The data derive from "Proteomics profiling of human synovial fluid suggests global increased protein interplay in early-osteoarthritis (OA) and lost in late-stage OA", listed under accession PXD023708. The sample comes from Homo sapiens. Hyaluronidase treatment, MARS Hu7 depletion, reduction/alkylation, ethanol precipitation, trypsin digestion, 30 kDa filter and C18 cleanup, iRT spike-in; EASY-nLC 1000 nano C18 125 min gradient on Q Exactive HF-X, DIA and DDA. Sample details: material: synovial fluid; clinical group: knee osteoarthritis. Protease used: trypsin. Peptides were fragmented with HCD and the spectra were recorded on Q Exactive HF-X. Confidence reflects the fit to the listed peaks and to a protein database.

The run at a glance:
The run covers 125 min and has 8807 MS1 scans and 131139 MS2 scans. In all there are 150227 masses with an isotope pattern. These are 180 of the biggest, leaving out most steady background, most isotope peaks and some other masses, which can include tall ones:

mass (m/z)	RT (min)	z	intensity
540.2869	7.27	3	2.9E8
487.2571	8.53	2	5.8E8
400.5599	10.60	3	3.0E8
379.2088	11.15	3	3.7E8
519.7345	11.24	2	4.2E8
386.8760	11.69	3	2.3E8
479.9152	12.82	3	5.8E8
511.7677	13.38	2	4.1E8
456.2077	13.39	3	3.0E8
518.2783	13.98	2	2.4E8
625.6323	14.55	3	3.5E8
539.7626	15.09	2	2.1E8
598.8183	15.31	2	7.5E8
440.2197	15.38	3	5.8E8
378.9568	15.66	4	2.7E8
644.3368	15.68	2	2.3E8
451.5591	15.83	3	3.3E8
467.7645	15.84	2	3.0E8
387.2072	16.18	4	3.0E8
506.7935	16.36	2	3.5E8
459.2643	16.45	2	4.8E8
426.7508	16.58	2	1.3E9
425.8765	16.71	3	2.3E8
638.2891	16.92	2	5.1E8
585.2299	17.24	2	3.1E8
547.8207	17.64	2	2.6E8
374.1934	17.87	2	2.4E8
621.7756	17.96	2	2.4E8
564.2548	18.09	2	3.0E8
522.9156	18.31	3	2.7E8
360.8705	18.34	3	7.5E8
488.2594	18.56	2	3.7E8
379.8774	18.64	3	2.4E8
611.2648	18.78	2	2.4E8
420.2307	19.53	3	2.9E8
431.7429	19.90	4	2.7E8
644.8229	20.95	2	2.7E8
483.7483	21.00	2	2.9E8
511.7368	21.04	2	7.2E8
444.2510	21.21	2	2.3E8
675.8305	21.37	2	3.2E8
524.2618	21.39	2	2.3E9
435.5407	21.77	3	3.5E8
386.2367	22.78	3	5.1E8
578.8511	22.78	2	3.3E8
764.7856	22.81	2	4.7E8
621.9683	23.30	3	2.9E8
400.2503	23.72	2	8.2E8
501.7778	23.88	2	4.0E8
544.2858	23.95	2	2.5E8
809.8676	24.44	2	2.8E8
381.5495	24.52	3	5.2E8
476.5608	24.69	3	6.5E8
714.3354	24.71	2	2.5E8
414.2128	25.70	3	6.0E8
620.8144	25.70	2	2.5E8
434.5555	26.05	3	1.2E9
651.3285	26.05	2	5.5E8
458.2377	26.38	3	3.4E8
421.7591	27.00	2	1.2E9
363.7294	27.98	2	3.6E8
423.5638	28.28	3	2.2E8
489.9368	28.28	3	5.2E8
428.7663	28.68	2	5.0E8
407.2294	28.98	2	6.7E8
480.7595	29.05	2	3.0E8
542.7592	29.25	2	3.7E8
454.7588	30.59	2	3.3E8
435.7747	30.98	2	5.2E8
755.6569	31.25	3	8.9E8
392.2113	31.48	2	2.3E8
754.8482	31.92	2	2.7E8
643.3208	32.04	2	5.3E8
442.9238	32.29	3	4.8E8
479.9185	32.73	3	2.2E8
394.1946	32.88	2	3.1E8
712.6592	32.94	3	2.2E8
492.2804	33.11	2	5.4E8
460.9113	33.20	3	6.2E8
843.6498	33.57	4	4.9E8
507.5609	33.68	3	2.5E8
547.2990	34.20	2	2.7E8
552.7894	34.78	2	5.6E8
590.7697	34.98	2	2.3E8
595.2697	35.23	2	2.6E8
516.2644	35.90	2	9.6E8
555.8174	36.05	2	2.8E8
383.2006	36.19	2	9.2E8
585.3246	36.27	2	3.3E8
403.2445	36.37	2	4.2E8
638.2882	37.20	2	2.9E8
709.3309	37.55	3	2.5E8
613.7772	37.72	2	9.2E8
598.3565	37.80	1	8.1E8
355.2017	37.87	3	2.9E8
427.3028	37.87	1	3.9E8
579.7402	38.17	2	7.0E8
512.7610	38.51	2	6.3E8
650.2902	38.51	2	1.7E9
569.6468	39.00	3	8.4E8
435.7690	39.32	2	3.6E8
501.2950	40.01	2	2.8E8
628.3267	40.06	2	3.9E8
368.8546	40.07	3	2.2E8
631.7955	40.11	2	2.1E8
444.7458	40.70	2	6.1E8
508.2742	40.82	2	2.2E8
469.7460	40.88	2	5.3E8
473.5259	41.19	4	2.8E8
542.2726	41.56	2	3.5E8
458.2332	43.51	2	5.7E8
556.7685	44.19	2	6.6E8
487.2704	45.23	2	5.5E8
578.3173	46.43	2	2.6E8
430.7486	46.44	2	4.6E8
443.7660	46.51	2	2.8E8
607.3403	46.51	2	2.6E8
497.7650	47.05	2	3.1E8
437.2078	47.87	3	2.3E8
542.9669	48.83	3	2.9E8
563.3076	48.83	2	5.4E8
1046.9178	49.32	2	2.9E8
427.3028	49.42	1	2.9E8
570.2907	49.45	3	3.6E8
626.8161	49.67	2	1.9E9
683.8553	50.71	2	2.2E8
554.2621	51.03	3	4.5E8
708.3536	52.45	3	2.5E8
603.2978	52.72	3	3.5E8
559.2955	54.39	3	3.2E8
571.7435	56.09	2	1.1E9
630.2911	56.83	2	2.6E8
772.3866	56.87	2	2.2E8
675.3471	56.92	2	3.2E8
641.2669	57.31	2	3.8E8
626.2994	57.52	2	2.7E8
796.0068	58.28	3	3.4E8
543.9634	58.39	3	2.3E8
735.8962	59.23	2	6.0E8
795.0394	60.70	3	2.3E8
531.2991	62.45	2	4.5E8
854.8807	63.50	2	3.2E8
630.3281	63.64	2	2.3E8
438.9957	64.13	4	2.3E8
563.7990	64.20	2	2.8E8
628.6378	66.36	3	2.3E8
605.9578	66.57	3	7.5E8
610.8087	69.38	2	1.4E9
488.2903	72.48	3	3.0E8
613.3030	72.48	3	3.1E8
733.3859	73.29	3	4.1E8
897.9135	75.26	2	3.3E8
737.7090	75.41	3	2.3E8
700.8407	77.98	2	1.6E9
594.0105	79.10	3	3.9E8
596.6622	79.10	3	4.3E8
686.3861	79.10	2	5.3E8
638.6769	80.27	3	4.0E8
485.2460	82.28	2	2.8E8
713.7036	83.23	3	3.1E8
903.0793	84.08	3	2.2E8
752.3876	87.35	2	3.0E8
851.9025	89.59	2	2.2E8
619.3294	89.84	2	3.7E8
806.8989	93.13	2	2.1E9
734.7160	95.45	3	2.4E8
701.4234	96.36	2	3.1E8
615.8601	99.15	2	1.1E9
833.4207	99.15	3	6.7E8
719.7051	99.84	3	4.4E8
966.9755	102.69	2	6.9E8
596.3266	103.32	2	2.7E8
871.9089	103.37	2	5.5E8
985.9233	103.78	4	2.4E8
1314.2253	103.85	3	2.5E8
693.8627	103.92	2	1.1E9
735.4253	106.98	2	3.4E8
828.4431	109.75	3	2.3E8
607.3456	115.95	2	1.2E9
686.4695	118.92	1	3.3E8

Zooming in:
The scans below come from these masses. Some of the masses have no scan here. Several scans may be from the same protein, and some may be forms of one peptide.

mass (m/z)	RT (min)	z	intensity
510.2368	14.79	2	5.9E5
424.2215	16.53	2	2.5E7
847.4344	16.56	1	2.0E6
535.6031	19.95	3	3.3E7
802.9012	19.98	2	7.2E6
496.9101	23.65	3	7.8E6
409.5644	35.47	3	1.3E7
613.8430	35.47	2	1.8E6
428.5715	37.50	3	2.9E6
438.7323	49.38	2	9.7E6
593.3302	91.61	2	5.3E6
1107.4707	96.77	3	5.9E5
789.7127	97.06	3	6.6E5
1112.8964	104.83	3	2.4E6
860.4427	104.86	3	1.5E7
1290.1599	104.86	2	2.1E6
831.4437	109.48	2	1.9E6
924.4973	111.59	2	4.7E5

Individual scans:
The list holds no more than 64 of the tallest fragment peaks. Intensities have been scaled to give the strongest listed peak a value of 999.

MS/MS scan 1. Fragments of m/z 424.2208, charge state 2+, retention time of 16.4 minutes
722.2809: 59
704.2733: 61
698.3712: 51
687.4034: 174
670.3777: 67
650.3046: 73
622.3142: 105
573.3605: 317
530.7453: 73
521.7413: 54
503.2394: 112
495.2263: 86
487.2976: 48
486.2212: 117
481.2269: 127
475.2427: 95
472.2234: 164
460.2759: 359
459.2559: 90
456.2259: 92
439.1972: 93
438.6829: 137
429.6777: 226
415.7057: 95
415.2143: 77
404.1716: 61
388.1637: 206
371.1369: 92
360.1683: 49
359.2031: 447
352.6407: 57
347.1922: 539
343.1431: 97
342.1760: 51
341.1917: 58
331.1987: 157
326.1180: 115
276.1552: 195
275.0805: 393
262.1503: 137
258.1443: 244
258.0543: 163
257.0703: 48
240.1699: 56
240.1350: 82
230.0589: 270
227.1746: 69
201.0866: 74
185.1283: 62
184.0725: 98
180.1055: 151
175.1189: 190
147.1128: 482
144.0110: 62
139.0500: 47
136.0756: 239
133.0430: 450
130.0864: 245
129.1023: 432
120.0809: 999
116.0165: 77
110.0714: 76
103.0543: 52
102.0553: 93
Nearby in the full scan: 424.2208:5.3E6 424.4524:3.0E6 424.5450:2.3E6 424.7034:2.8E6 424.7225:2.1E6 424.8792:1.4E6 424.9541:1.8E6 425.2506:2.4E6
Proposed peptides:
1. C(cam)NLLAEK 0.99
Peak identities:
147.1128 y1 +K
276.1552 y2 +E
347.1922 y3 +A
460.2759 y4 +L
573.3605 y5 +L
687.4034 y6 +N
275.0805 b2 +C(cam)N
388.1637 b3 +L
129.1023 y1-H2O
130.0864 y1-NH3
258.1443 y2-H2O
670.3777 y6-NH3
257.0703 b2-H2O
258.0543 b2-NH3
371.1369 b3-NH3
133.0430 a1
360.1683 a3
415.2143 precursor-H2O(2+)
415.7057 precursor-NH3(2+)
185.1283 internal-LA
201.0866 internal-AE
227.1746 internal-LL
102.0553 immonium E
Likely co-fragmented peptide: RC(cam)SVFYGAPSK (3+), giving y3 331.1987, b3 404.1716, y5 459.2559, b4 503.2394, b5 650.3046

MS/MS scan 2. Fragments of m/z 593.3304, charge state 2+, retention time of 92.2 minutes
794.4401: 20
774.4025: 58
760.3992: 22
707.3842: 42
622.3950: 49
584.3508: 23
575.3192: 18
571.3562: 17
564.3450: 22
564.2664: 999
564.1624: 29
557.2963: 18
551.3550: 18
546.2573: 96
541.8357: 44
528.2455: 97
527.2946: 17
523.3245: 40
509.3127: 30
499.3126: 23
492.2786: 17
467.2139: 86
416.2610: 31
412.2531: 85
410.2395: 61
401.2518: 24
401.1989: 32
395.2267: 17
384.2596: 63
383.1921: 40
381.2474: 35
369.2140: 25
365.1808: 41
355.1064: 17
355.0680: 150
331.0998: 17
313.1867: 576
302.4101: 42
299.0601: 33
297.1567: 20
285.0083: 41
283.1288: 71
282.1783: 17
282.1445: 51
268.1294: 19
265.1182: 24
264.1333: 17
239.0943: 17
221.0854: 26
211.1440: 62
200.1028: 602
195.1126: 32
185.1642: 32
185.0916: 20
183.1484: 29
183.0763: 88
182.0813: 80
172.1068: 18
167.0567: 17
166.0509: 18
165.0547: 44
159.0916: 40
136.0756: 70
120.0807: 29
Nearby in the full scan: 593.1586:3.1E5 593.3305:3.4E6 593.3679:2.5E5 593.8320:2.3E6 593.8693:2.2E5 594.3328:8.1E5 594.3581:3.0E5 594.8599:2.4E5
Proposed peptides:
1. AQLVPLPPSTY 0.99
Peak identities:
182.0813 y1 +Y
283.1288 y2 +T
467.2139 y4 +PS
564.2664 y5 +P
774.4025 y7 +PL
200.1028 b2 +AQ
313.1867 b3 +L
412.2531 b4 +V
509.3127 b5 +P
622.3950 b6 +L
265.1182 y2-H2O
546.2573 y5-H2O
183.0763 b2-NH3
395.2267 b4-NH3
492.2786 b5-NH3
172.1068 a2
384.2596 a4
183.1484 internal-PL-CO
185.0916 internal-PS
195.1126 internal-PP
211.1440 internal-PL
264.1333 internal-PPS-H2O
282.1445 internal-PPS
383.1921 internal-PPST
136.0756 immonium Y

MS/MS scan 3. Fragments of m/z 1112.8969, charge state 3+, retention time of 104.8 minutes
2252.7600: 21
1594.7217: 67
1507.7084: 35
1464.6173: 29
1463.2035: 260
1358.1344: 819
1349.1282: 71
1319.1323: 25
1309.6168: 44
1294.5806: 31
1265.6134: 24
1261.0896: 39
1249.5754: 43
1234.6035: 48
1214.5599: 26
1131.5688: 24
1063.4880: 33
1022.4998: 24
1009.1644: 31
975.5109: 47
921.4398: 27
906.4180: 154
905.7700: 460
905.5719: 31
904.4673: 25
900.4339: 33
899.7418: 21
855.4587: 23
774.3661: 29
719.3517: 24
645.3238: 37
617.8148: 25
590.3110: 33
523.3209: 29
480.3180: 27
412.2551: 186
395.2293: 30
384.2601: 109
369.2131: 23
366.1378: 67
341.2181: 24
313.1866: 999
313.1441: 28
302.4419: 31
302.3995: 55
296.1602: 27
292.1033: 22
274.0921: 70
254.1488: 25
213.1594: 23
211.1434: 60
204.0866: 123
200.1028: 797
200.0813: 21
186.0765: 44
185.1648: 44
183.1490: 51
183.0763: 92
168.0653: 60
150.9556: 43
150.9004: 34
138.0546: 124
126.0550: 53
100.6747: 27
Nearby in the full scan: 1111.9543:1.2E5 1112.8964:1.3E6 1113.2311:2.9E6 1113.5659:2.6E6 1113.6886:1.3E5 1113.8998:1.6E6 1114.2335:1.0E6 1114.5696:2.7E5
Proposed peptides:
1. AQLVPLPPSTYVEFTVSGTDC(cam)VAK(cam)EATEAAK 0.40
2. anything else 0.60
Peak identities:
590.3110 y6
719.3517 y7 +E
904.4673 y8 +K(cam)
975.5109 y9 +A
1234.6035 y11 +C(cam)V
617.8148 y11(2+)
1507.7084 y14 +GTD
1594.7217 y15 +S
1261.0896 y23(2+)
1309.6168 y24(2+) +P
1358.1344 y25(2+) +P
1463.2035 y27(2+) +PL
200.1028 b2 +AQ
313.1866 b3 +L
412.2551 b4 +V
1349.1282 y25-H2O(2+)
183.0763 b2-NH3
296.1602 b3-NH3
395.2293 b4-NH3
384.2601 a4
183.1490 internal-PL-CO
185.1648 internal-LV-CO
211.1434 internal-PL
213.1594 internal-LV
341.2181 internal-QLV
645.3238 internal-PPSTYV

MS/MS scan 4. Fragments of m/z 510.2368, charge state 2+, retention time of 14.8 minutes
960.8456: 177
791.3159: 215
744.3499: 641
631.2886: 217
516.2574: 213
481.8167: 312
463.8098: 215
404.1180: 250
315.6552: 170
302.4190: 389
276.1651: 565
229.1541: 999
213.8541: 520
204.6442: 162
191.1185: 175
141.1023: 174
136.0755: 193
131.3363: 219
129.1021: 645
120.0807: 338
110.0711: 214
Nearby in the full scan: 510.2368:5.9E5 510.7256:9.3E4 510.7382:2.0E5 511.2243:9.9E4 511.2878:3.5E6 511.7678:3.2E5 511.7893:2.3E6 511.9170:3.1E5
Proposed peptides:
1. KVC(cam)QDC(cam)PL 0.80
2. anything else 0.20
Peak identities:
229.1541 y2 +PL
516.2574 b4
631.2886 b5 +D
791.3159 b6 +C(cam)

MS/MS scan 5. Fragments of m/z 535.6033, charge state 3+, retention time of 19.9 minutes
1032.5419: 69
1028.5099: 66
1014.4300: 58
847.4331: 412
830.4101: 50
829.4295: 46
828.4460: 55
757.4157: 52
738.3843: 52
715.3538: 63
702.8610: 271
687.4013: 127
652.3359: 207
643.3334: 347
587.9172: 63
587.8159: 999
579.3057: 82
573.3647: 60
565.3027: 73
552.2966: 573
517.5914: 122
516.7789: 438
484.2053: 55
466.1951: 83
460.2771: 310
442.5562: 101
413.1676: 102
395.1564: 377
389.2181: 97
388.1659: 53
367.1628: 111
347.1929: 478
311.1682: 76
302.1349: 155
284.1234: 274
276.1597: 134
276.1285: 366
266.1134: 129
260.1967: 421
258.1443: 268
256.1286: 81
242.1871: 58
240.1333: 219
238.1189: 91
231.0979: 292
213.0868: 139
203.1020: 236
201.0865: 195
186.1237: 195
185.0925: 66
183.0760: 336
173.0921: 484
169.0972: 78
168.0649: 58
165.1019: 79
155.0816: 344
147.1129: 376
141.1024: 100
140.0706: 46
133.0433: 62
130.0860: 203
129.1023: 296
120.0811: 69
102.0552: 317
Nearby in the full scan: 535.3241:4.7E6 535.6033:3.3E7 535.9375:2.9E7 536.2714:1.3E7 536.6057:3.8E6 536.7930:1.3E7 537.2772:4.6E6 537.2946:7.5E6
Relative to scan 1, this peptide measures about 757.36 Da heavier. Shared peaks include that scan's y1, y3, y4, y5 and y6.
Proposed peptides:
1. EATEAAK(cam)C(cam)NLLAEK 0.90
Peak identities:
147.1129 y1 +K
347.1929 y3 +AE
460.2771 y4 +L
573.3647 y5 +L
687.4013 y6 +N
847.4331 y7 +C(cam)
1032.5419 y8 +K(cam)
516.7789 y8(2+)
552.2966 y9(2+) +A
587.8159 y10(2+) +A
652.3359 y11(2+) +E
702.8610 y12(2+) +T
738.3843 y13(2+) +A
201.0865 b2 +EA
302.1349 b3 +T
129.1023 y1-H2O
130.0860 y1-NH3
258.1443 y2-H2O
829.4295 y7-H2O
830.4101 y7-NH3
579.3057 y10-NH3(2+)
643.3334 y11-H2O(2+)
183.0760 b2-H2O
284.1234 b3-H2O
413.1676 b4-H2O
484.2053 b5-H2O
1014.4300 b9-H2O
102.0552 a1
173.0921 a2
203.1020 internal-TE-CO
213.0868 internal-TE-H2O
231.0979 internal-TE
388.1659 internal-C(cam)NL
133.0433 immonium C(cam)

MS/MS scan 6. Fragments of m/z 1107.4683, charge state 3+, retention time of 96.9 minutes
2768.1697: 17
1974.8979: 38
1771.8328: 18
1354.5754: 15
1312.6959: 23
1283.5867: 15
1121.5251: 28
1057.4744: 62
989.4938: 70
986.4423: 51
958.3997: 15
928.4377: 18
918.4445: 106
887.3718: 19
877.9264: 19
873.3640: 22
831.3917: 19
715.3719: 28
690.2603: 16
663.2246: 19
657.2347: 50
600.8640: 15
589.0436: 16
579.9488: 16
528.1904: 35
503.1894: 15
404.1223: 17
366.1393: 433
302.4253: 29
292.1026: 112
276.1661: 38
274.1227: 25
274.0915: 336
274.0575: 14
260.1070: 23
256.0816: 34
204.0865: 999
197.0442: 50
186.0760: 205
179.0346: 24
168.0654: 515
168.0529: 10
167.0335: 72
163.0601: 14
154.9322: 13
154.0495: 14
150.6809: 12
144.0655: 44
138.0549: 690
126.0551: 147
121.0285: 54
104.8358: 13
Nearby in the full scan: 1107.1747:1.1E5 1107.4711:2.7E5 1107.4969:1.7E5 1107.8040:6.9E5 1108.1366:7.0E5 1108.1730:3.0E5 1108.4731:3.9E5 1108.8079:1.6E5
Proposed peptides:
1. VC(cam)QDC(cam)PLLAPLN(HexNAc3Hex4NeuAc1)DTR 0.90
Peak identities:
276.1661 y2 +TR
715.3719 y6
260.1070 b2 +VC(cam)
503.1894 b4 +QD
663.2246 b5 +C(cam)
873.3640 b7 +PL
986.4423 b8 +L
1057.4744 b9 +A
138.0549 oxonium HexNAc fragment
144.0655 oxonium HexNAc fragment
168.0654 oxonium HexNAc-2H2O
186.0760 oxonium HexNAc-H2O
204.0865 oxonium HexNAc
274.0915 oxonium NeuAc-H2O
292.1026 oxonium NeuAc
366.1393 oxonium HexHexNAc
528.1904 oxonium Hex2HexNAc
657.2347 oxonium HexHexNAcNeuAc
1771.8328 Y0
1974.8979 Y1
404.1223 internal-C(cam)QD

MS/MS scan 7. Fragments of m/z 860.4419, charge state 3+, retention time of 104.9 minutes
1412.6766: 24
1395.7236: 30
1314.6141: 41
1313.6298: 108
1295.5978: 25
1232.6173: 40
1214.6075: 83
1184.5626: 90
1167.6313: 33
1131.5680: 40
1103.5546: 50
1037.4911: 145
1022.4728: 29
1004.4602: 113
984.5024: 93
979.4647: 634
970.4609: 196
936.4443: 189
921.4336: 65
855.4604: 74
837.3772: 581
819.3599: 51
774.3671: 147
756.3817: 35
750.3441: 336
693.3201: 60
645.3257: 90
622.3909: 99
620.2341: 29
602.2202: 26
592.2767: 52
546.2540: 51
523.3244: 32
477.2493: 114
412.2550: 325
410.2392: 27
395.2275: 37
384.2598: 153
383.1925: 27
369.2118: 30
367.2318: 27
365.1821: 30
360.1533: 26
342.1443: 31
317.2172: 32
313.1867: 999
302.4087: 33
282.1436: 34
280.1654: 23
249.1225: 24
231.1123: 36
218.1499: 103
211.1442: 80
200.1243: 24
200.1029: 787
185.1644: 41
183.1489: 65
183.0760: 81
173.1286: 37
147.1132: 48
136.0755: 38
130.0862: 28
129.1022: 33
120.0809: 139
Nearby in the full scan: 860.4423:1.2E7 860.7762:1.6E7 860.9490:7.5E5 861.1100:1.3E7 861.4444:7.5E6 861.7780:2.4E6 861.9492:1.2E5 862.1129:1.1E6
Against scan 2, this peptide measures about 1393.66 Da heavier. Recurring here: that scan's b2, b3, b4 and b6.
Proposed peptides:
1. AQLVPLPPSTYVEFTVSGTDC(cam)VAK 0.99
Peak identities:
147.1132 y1 +K
218.1499 y2 +A
317.2172 y3 +V
477.2493 y4 +C(cam)
592.2767 y5 +D
693.3201 y6 +T
750.3441 y7 +G
837.3772 y8 +S
936.4443 y9 +V
1037.4911 y10 +T
1184.5626 y11 +F
1412.6766 y13 +VE
979.4647 y18(2+)
756.3817 y21(3+) +VPL
200.1029 b2 +AQ
313.1867 b3 +L
412.2550 b4 +V
622.3909 b6 +PL
1167.6313 b11
129.1022 y1-H2O
130.0862 y1-NH3
819.3599 y8-H2O
1295.5978 y12-H2O
970.4609 y18-H2O(2+)
183.0760 b2-NH3
395.2275 b4-NH3
384.2598 a4
183.1489 internal-PL-CO
211.1442 internal-PL
231.1123 internal-FT-H2O
249.1225 internal-FT
282.1436 internal-PPS
383.1925 internal-PPST
546.2540 internal-PPSTY
645.3257 internal-PPSTYV
120.0809 immonium F
136.0755 immonium Y

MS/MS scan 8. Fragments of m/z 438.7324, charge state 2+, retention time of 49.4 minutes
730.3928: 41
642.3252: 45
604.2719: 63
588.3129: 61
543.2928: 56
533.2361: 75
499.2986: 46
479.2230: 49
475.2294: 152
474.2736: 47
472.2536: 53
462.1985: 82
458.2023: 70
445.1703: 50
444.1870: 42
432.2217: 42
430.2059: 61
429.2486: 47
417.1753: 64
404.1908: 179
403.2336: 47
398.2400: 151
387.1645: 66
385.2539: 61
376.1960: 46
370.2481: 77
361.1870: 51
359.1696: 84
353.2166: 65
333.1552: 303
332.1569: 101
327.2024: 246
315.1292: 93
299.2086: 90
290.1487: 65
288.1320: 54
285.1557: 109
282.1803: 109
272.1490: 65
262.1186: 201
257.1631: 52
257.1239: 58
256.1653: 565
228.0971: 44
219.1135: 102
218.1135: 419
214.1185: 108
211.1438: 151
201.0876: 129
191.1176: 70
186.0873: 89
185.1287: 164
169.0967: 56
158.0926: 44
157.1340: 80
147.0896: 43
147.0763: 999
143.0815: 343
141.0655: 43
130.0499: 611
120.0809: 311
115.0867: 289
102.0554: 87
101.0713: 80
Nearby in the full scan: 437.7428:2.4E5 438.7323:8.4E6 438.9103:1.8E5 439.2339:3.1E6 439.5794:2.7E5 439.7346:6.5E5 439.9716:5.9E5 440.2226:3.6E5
Proposed peptides:
1. AALAAFNAQ 0.99
Peak identities:
147.0763 y1 +Q
218.1135 y2 +A
332.1569 y3 +N
479.2230 y4 +F
143.0815 b2 +AA
256.1653 b3 +L
327.2024 b4 +A
398.2400 b5 +A
730.3928 b8 +FNA
130.0499 y1-NH3
201.0876 y2-NH3
315.1292 y3-NH3
462.1985 y4-NH3
533.2361 y5-NH3
604.2719 y6-NH3
642.3252 b7-NH3
115.0867 a2
299.2086 a4
157.1340 internal-AL-CO
158.0926 internal-NA-CO
185.1287 internal-AL
186.0873 internal-NA
191.1176 internal-AF-CO
219.1135 internal-AF
262.1186 internal-FN
290.1487 internal-AAF
333.1552 internal-AFN
403.2336 internal-LAAF
404.1908 internal-AAFN
101.0713 immonium Q
120.0809 immonium F

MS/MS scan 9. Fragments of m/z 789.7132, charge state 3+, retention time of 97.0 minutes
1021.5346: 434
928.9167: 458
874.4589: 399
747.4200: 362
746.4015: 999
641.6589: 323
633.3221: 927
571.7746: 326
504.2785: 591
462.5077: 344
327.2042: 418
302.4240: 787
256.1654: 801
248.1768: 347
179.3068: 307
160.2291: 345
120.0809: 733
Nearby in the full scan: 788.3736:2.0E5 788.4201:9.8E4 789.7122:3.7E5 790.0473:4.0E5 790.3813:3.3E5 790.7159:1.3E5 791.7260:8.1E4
Proposed peptides:
1. AALAAFNAQN(deam)N(deam)GSNFQLEEISR 0.25
2. AALAAFN(deam)AQNN(deam)GSNFQLEEISR 0.25
3. AALAAFNAQNN(deam)GSN(deam)FQLEEISR 0.20
4. AALAAFN(deam)AQN(deam)NGSNFQLEEISR 0.05
5. anything else 0.25
The fragments leave the site open.
Peak identities, taking the likeliest candidate:
504.2785 y4
633.3221 y5 +E
746.4015 y6 +L
874.4589 y7 +Q
1021.5346 y8 +F
256.1654 b3 +AAL
327.2042 b4 +A
120.0809 immonium F

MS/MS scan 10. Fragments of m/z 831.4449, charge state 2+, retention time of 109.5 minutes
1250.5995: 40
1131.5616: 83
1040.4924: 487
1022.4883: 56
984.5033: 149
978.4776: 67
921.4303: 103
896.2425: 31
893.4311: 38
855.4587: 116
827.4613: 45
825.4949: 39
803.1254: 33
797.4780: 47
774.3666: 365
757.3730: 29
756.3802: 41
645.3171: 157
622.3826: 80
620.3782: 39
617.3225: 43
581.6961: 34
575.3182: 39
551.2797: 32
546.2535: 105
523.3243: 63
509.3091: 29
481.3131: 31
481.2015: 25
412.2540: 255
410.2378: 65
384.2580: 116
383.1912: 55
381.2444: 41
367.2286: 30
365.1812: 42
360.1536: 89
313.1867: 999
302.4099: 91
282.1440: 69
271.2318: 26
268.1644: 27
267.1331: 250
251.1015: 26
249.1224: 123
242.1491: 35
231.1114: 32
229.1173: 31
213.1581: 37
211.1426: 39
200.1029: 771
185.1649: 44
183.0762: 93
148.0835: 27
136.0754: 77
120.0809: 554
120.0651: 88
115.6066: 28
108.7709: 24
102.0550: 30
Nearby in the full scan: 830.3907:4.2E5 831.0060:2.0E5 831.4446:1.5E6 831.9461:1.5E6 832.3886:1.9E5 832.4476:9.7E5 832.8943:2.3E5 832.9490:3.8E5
Compared with scan 2, this peptide measures about 476.23 Da heavier. Shared peaks include scan 2's b2, b3, b4 and b5. Moved by the same mass: scan 2's y5 to 1040.4924 (y9 here).
Proposed peptides:
1. AQLVPLPPSTYVEFT 0.99
Peak identities:
120.0651 y1 +T
267.1331 y2 +F
1040.4924 y9
200.1029 b2 +AQ
313.1867 b3 +L
412.2540 b4 +V
509.3091 b5 +P
102.0550 y1-H2O
249.1224 y2-H2O
1022.4883 y9-H2O
183.0762 b2-NH3
384.2580 a4
481.3131 a5
185.1649 internal-LV-CO
211.1426 internal-PL
213.1581 internal-LV
229.1173 internal-VE
242.1491 internal-QL
282.1440 internal-PPS
383.1912 internal-PPST
546.2535 internal-PPSTY
120.0809 immonium F
136.0754 immonium Y

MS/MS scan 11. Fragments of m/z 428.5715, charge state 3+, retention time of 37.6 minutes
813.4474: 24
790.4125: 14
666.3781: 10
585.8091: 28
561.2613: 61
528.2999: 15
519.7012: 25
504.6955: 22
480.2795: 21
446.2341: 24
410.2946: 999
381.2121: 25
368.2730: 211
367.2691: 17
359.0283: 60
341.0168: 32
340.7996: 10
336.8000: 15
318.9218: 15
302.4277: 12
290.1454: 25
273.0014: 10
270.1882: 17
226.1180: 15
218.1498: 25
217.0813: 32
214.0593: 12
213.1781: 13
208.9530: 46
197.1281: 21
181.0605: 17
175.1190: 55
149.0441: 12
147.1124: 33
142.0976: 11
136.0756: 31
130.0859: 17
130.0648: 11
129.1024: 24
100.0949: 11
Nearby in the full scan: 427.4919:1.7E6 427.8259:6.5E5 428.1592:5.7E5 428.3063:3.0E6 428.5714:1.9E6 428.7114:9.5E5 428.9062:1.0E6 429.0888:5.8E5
Proposed peptides:
1. LDGK(cam)FSVVYAK 0.40
2. anything else 0.60
Peak identities:
147.1124 y1 +K
218.1498 y2 +A
381.2121 y3 +Y
480.2795 y4 +V
666.3781 y6 +SV
813.4474 y7 +F
528.2999 y9(2+) +GK(cam)
585.8091 y10(2+) +D
129.1024 y1-H2O
130.0859 y1-NH3
136.0756 immonium Y

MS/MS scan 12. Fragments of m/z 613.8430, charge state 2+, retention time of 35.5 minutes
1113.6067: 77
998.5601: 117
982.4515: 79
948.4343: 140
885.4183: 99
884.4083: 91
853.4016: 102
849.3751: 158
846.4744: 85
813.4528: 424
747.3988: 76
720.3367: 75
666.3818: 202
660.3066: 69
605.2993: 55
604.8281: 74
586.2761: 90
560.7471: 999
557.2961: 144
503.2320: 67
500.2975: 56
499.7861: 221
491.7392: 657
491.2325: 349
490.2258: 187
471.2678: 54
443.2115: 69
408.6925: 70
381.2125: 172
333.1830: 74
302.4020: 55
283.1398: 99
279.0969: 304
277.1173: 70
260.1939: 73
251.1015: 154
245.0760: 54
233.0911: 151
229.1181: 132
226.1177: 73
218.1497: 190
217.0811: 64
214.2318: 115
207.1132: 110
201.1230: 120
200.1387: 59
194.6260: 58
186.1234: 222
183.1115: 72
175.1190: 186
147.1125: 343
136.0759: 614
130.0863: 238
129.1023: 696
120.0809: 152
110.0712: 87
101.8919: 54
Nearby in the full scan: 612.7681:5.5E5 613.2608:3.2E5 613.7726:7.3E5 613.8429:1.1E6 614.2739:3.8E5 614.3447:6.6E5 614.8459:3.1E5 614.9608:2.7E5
Proposed peptides:
1. LDGKFSVVYAK 0.99
Peak identities:
147.1125 y1 +K
218.1497 y2 +A
381.2125 y3 +Y
666.3818 y6 +SVV
813.4528 y7 +F
471.2678 y8(2+) +K
998.5601 y9 +G
499.7861 y9(2+)
1113.6067 y10 +D
557.2961 y10(2+)
229.1181 b2 +LD
747.3988 b7
846.4744 b8 +V
129.1023 y1-H2O
130.0863 y1-NH3
200.1387 y2-H2O
201.1230 a2
604.8281 precursor-H2O(2+)
120.0809 immonium F
136.0759 immonium Y

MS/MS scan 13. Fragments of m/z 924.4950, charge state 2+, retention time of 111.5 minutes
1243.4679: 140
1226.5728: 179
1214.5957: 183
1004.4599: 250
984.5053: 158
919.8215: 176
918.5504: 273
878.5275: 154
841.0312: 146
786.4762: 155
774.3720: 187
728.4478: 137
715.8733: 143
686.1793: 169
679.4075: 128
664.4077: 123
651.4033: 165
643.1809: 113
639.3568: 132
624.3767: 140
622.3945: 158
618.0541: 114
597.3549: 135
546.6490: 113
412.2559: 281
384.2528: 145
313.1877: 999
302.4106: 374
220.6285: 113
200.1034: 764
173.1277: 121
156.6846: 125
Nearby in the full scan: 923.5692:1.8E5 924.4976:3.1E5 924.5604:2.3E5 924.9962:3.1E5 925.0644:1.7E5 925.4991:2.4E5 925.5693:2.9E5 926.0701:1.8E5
Compared with scan 10, this peptide measures about 186.10 Da heavier. The peaks in common include scan 10's b2, b3 and b4.
Proposed peptides:
1. AQLVPLPPSTYVEFTVS 0.70
2. anything else 0.30
Peak identities:
200.1034 b2 +AQ
313.1877 b3 +L
412.2559 b4 +V
622.3945 b6 +PL

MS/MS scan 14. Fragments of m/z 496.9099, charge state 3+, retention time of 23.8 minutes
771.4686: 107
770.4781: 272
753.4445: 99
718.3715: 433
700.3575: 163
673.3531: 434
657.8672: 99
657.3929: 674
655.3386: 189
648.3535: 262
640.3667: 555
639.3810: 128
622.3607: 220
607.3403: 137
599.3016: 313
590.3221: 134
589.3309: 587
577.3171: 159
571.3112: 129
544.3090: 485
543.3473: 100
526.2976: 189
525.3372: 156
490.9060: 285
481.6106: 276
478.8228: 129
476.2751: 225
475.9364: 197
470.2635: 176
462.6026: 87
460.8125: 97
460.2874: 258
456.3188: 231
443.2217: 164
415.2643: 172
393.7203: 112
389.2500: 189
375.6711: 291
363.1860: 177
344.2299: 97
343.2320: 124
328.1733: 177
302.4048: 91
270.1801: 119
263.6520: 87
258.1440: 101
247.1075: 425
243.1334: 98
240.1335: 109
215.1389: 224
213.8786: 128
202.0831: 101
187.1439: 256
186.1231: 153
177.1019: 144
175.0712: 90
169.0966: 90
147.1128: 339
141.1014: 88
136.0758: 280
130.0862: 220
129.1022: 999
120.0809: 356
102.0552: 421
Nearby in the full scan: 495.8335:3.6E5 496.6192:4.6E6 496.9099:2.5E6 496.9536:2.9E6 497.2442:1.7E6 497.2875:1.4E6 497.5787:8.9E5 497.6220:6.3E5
Proposed peptides:
1. QYGFC(cam)K(cam)ATLSEK 0.70
2. anything else 0.30
Peak identities:
147.1128 y1 +K
363.1860 y3 +SE
476.2751 y4 +L
577.3171 y5 +T
648.3535 y6 +A
599.3016 y10(2+)
129.1022 y1-H2O
130.0862 y1-NH3
258.1440 y2-H2O
490.9060 precursor-H2O(3+)
102.0552 immonium E
120.0809 immonium F
136.0758 immonium Y

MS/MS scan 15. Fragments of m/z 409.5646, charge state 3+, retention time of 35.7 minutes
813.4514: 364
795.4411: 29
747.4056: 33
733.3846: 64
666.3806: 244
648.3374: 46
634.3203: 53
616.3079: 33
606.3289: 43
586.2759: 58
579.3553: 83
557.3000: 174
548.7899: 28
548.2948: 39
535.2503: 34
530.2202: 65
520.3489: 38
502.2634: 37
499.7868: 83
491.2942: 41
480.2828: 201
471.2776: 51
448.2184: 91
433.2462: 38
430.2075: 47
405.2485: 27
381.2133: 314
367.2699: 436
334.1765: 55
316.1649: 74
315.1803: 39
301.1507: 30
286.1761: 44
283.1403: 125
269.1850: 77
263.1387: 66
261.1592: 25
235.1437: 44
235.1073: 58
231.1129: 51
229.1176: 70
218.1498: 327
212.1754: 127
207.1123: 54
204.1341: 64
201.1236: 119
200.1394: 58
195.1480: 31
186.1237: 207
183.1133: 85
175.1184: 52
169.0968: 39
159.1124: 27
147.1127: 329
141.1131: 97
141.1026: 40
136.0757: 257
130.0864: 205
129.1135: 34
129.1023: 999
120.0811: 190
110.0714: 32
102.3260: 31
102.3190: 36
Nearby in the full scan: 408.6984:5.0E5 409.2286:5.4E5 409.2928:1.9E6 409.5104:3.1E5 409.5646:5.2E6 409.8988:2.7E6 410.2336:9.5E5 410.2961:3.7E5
The same neutral mass as scan 12, in a different charge state and at about the same time. The peaks in common include that scan's y1, y2, y3, y6, y7, y8(2+), y9(2+) and y10(2+).
Proposed peptides:
1. LDGKFSVVYAK 0.99
Peak identities:
147.1127 y1 +K
218.1498 y2 +A
381.2133 y3 +Y
480.2828 y4 +V
579.3553 y5 +V
666.3806 y6 +S
813.4514 y7 +F
471.2776 y8(2+) +K
499.7868 y9(2+) +G
557.3000 y10(2+) +D
229.1176 b2 +LD
648.3374 b6
747.4056 b7 +V
129.1023 y1-H2O
130.0864 y1-NH3
200.1394 y2-H2O
795.4411 y7-H2O
548.2948 y10-H2O(2+)
548.7899 y10-NH3(2+)
201.1236 a2
186.1237 internal-GK
207.1123 internal-FS-CO
235.1073 internal-FS
235.1437 internal-VY-CO
263.1387 internal-VY
286.1761 internal-SVV
301.1507 internal-DGK
316.1649 internal-FSV-H2O
334.1765 internal-FSV
433.2462 internal-FSVV
448.2184 internal-DGKF
120.0811 immonium F
136.0757 immonium Y

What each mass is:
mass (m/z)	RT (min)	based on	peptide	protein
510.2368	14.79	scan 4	KVC(cam)QDC(cam)PL (uncertain)	AHSG, if the peptide is right
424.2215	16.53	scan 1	C(cam)NLLAEK	AHSG
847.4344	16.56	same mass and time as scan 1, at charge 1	C(cam)NLLAEK	AHSG
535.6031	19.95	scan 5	EATEAAK(cam)C(cam)NLLAEK	AHSG
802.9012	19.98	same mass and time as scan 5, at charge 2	EATEAAK(cam)C(cam)NLLAEK	AHSG
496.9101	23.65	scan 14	QYGFC(cam)K(cam)ATLSEK (uncertain)	AHSG, if the peptide is right
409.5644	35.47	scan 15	LDGKFSVVYAK	AHSG
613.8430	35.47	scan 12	LDGKFSVVYAK	AHSG
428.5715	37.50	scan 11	LDGK(cam)FSVVYAK (only a guess)	AHSG, if the peptide is right
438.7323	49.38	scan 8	AALAAFNAQ	AHSG
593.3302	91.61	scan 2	AQLVPLPPSTY	AHSG
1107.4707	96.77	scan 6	VC(cam)QDC(cam)PLLAPLN(HexNAc3Hex4NeuAc1)DTR	AHSG
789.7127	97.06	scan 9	AALAAFNAQN(deam)N(deam)GSNFQLEEISR (only a guess)	AHSG, if the peptide is right
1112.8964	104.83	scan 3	AQLVPLPPSTYVEFTVSGTDC(cam)VAK(cam)EATEAAK (only a guess)	AHSG, if the peptide is right
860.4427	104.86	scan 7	AQLVPLPPSTYVEFTVSGTDC(cam)VAK	AHSG
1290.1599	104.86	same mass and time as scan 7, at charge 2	AQLVPLPPSTYVEFTVSGTDC(cam)VAK	AHSG
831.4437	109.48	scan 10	AQLVPLPPSTYVEFT	AHSG
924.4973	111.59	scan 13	AQLVPLPPSTYVEFTVS (uncertain)	AHSG, if the peptide is right

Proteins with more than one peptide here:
- Scans 1, 2, 5, 6, 7, 8, 10, 12 and 15: 8 peptides of Alpha-2-HS-glycoprotein (AHSG, P02765). These scans cover residues 121-131, 145-159, 166-174 and 188-225 of its 367 residues. Scans 3, 4, 9, 11, 13 and 14 may belong here too.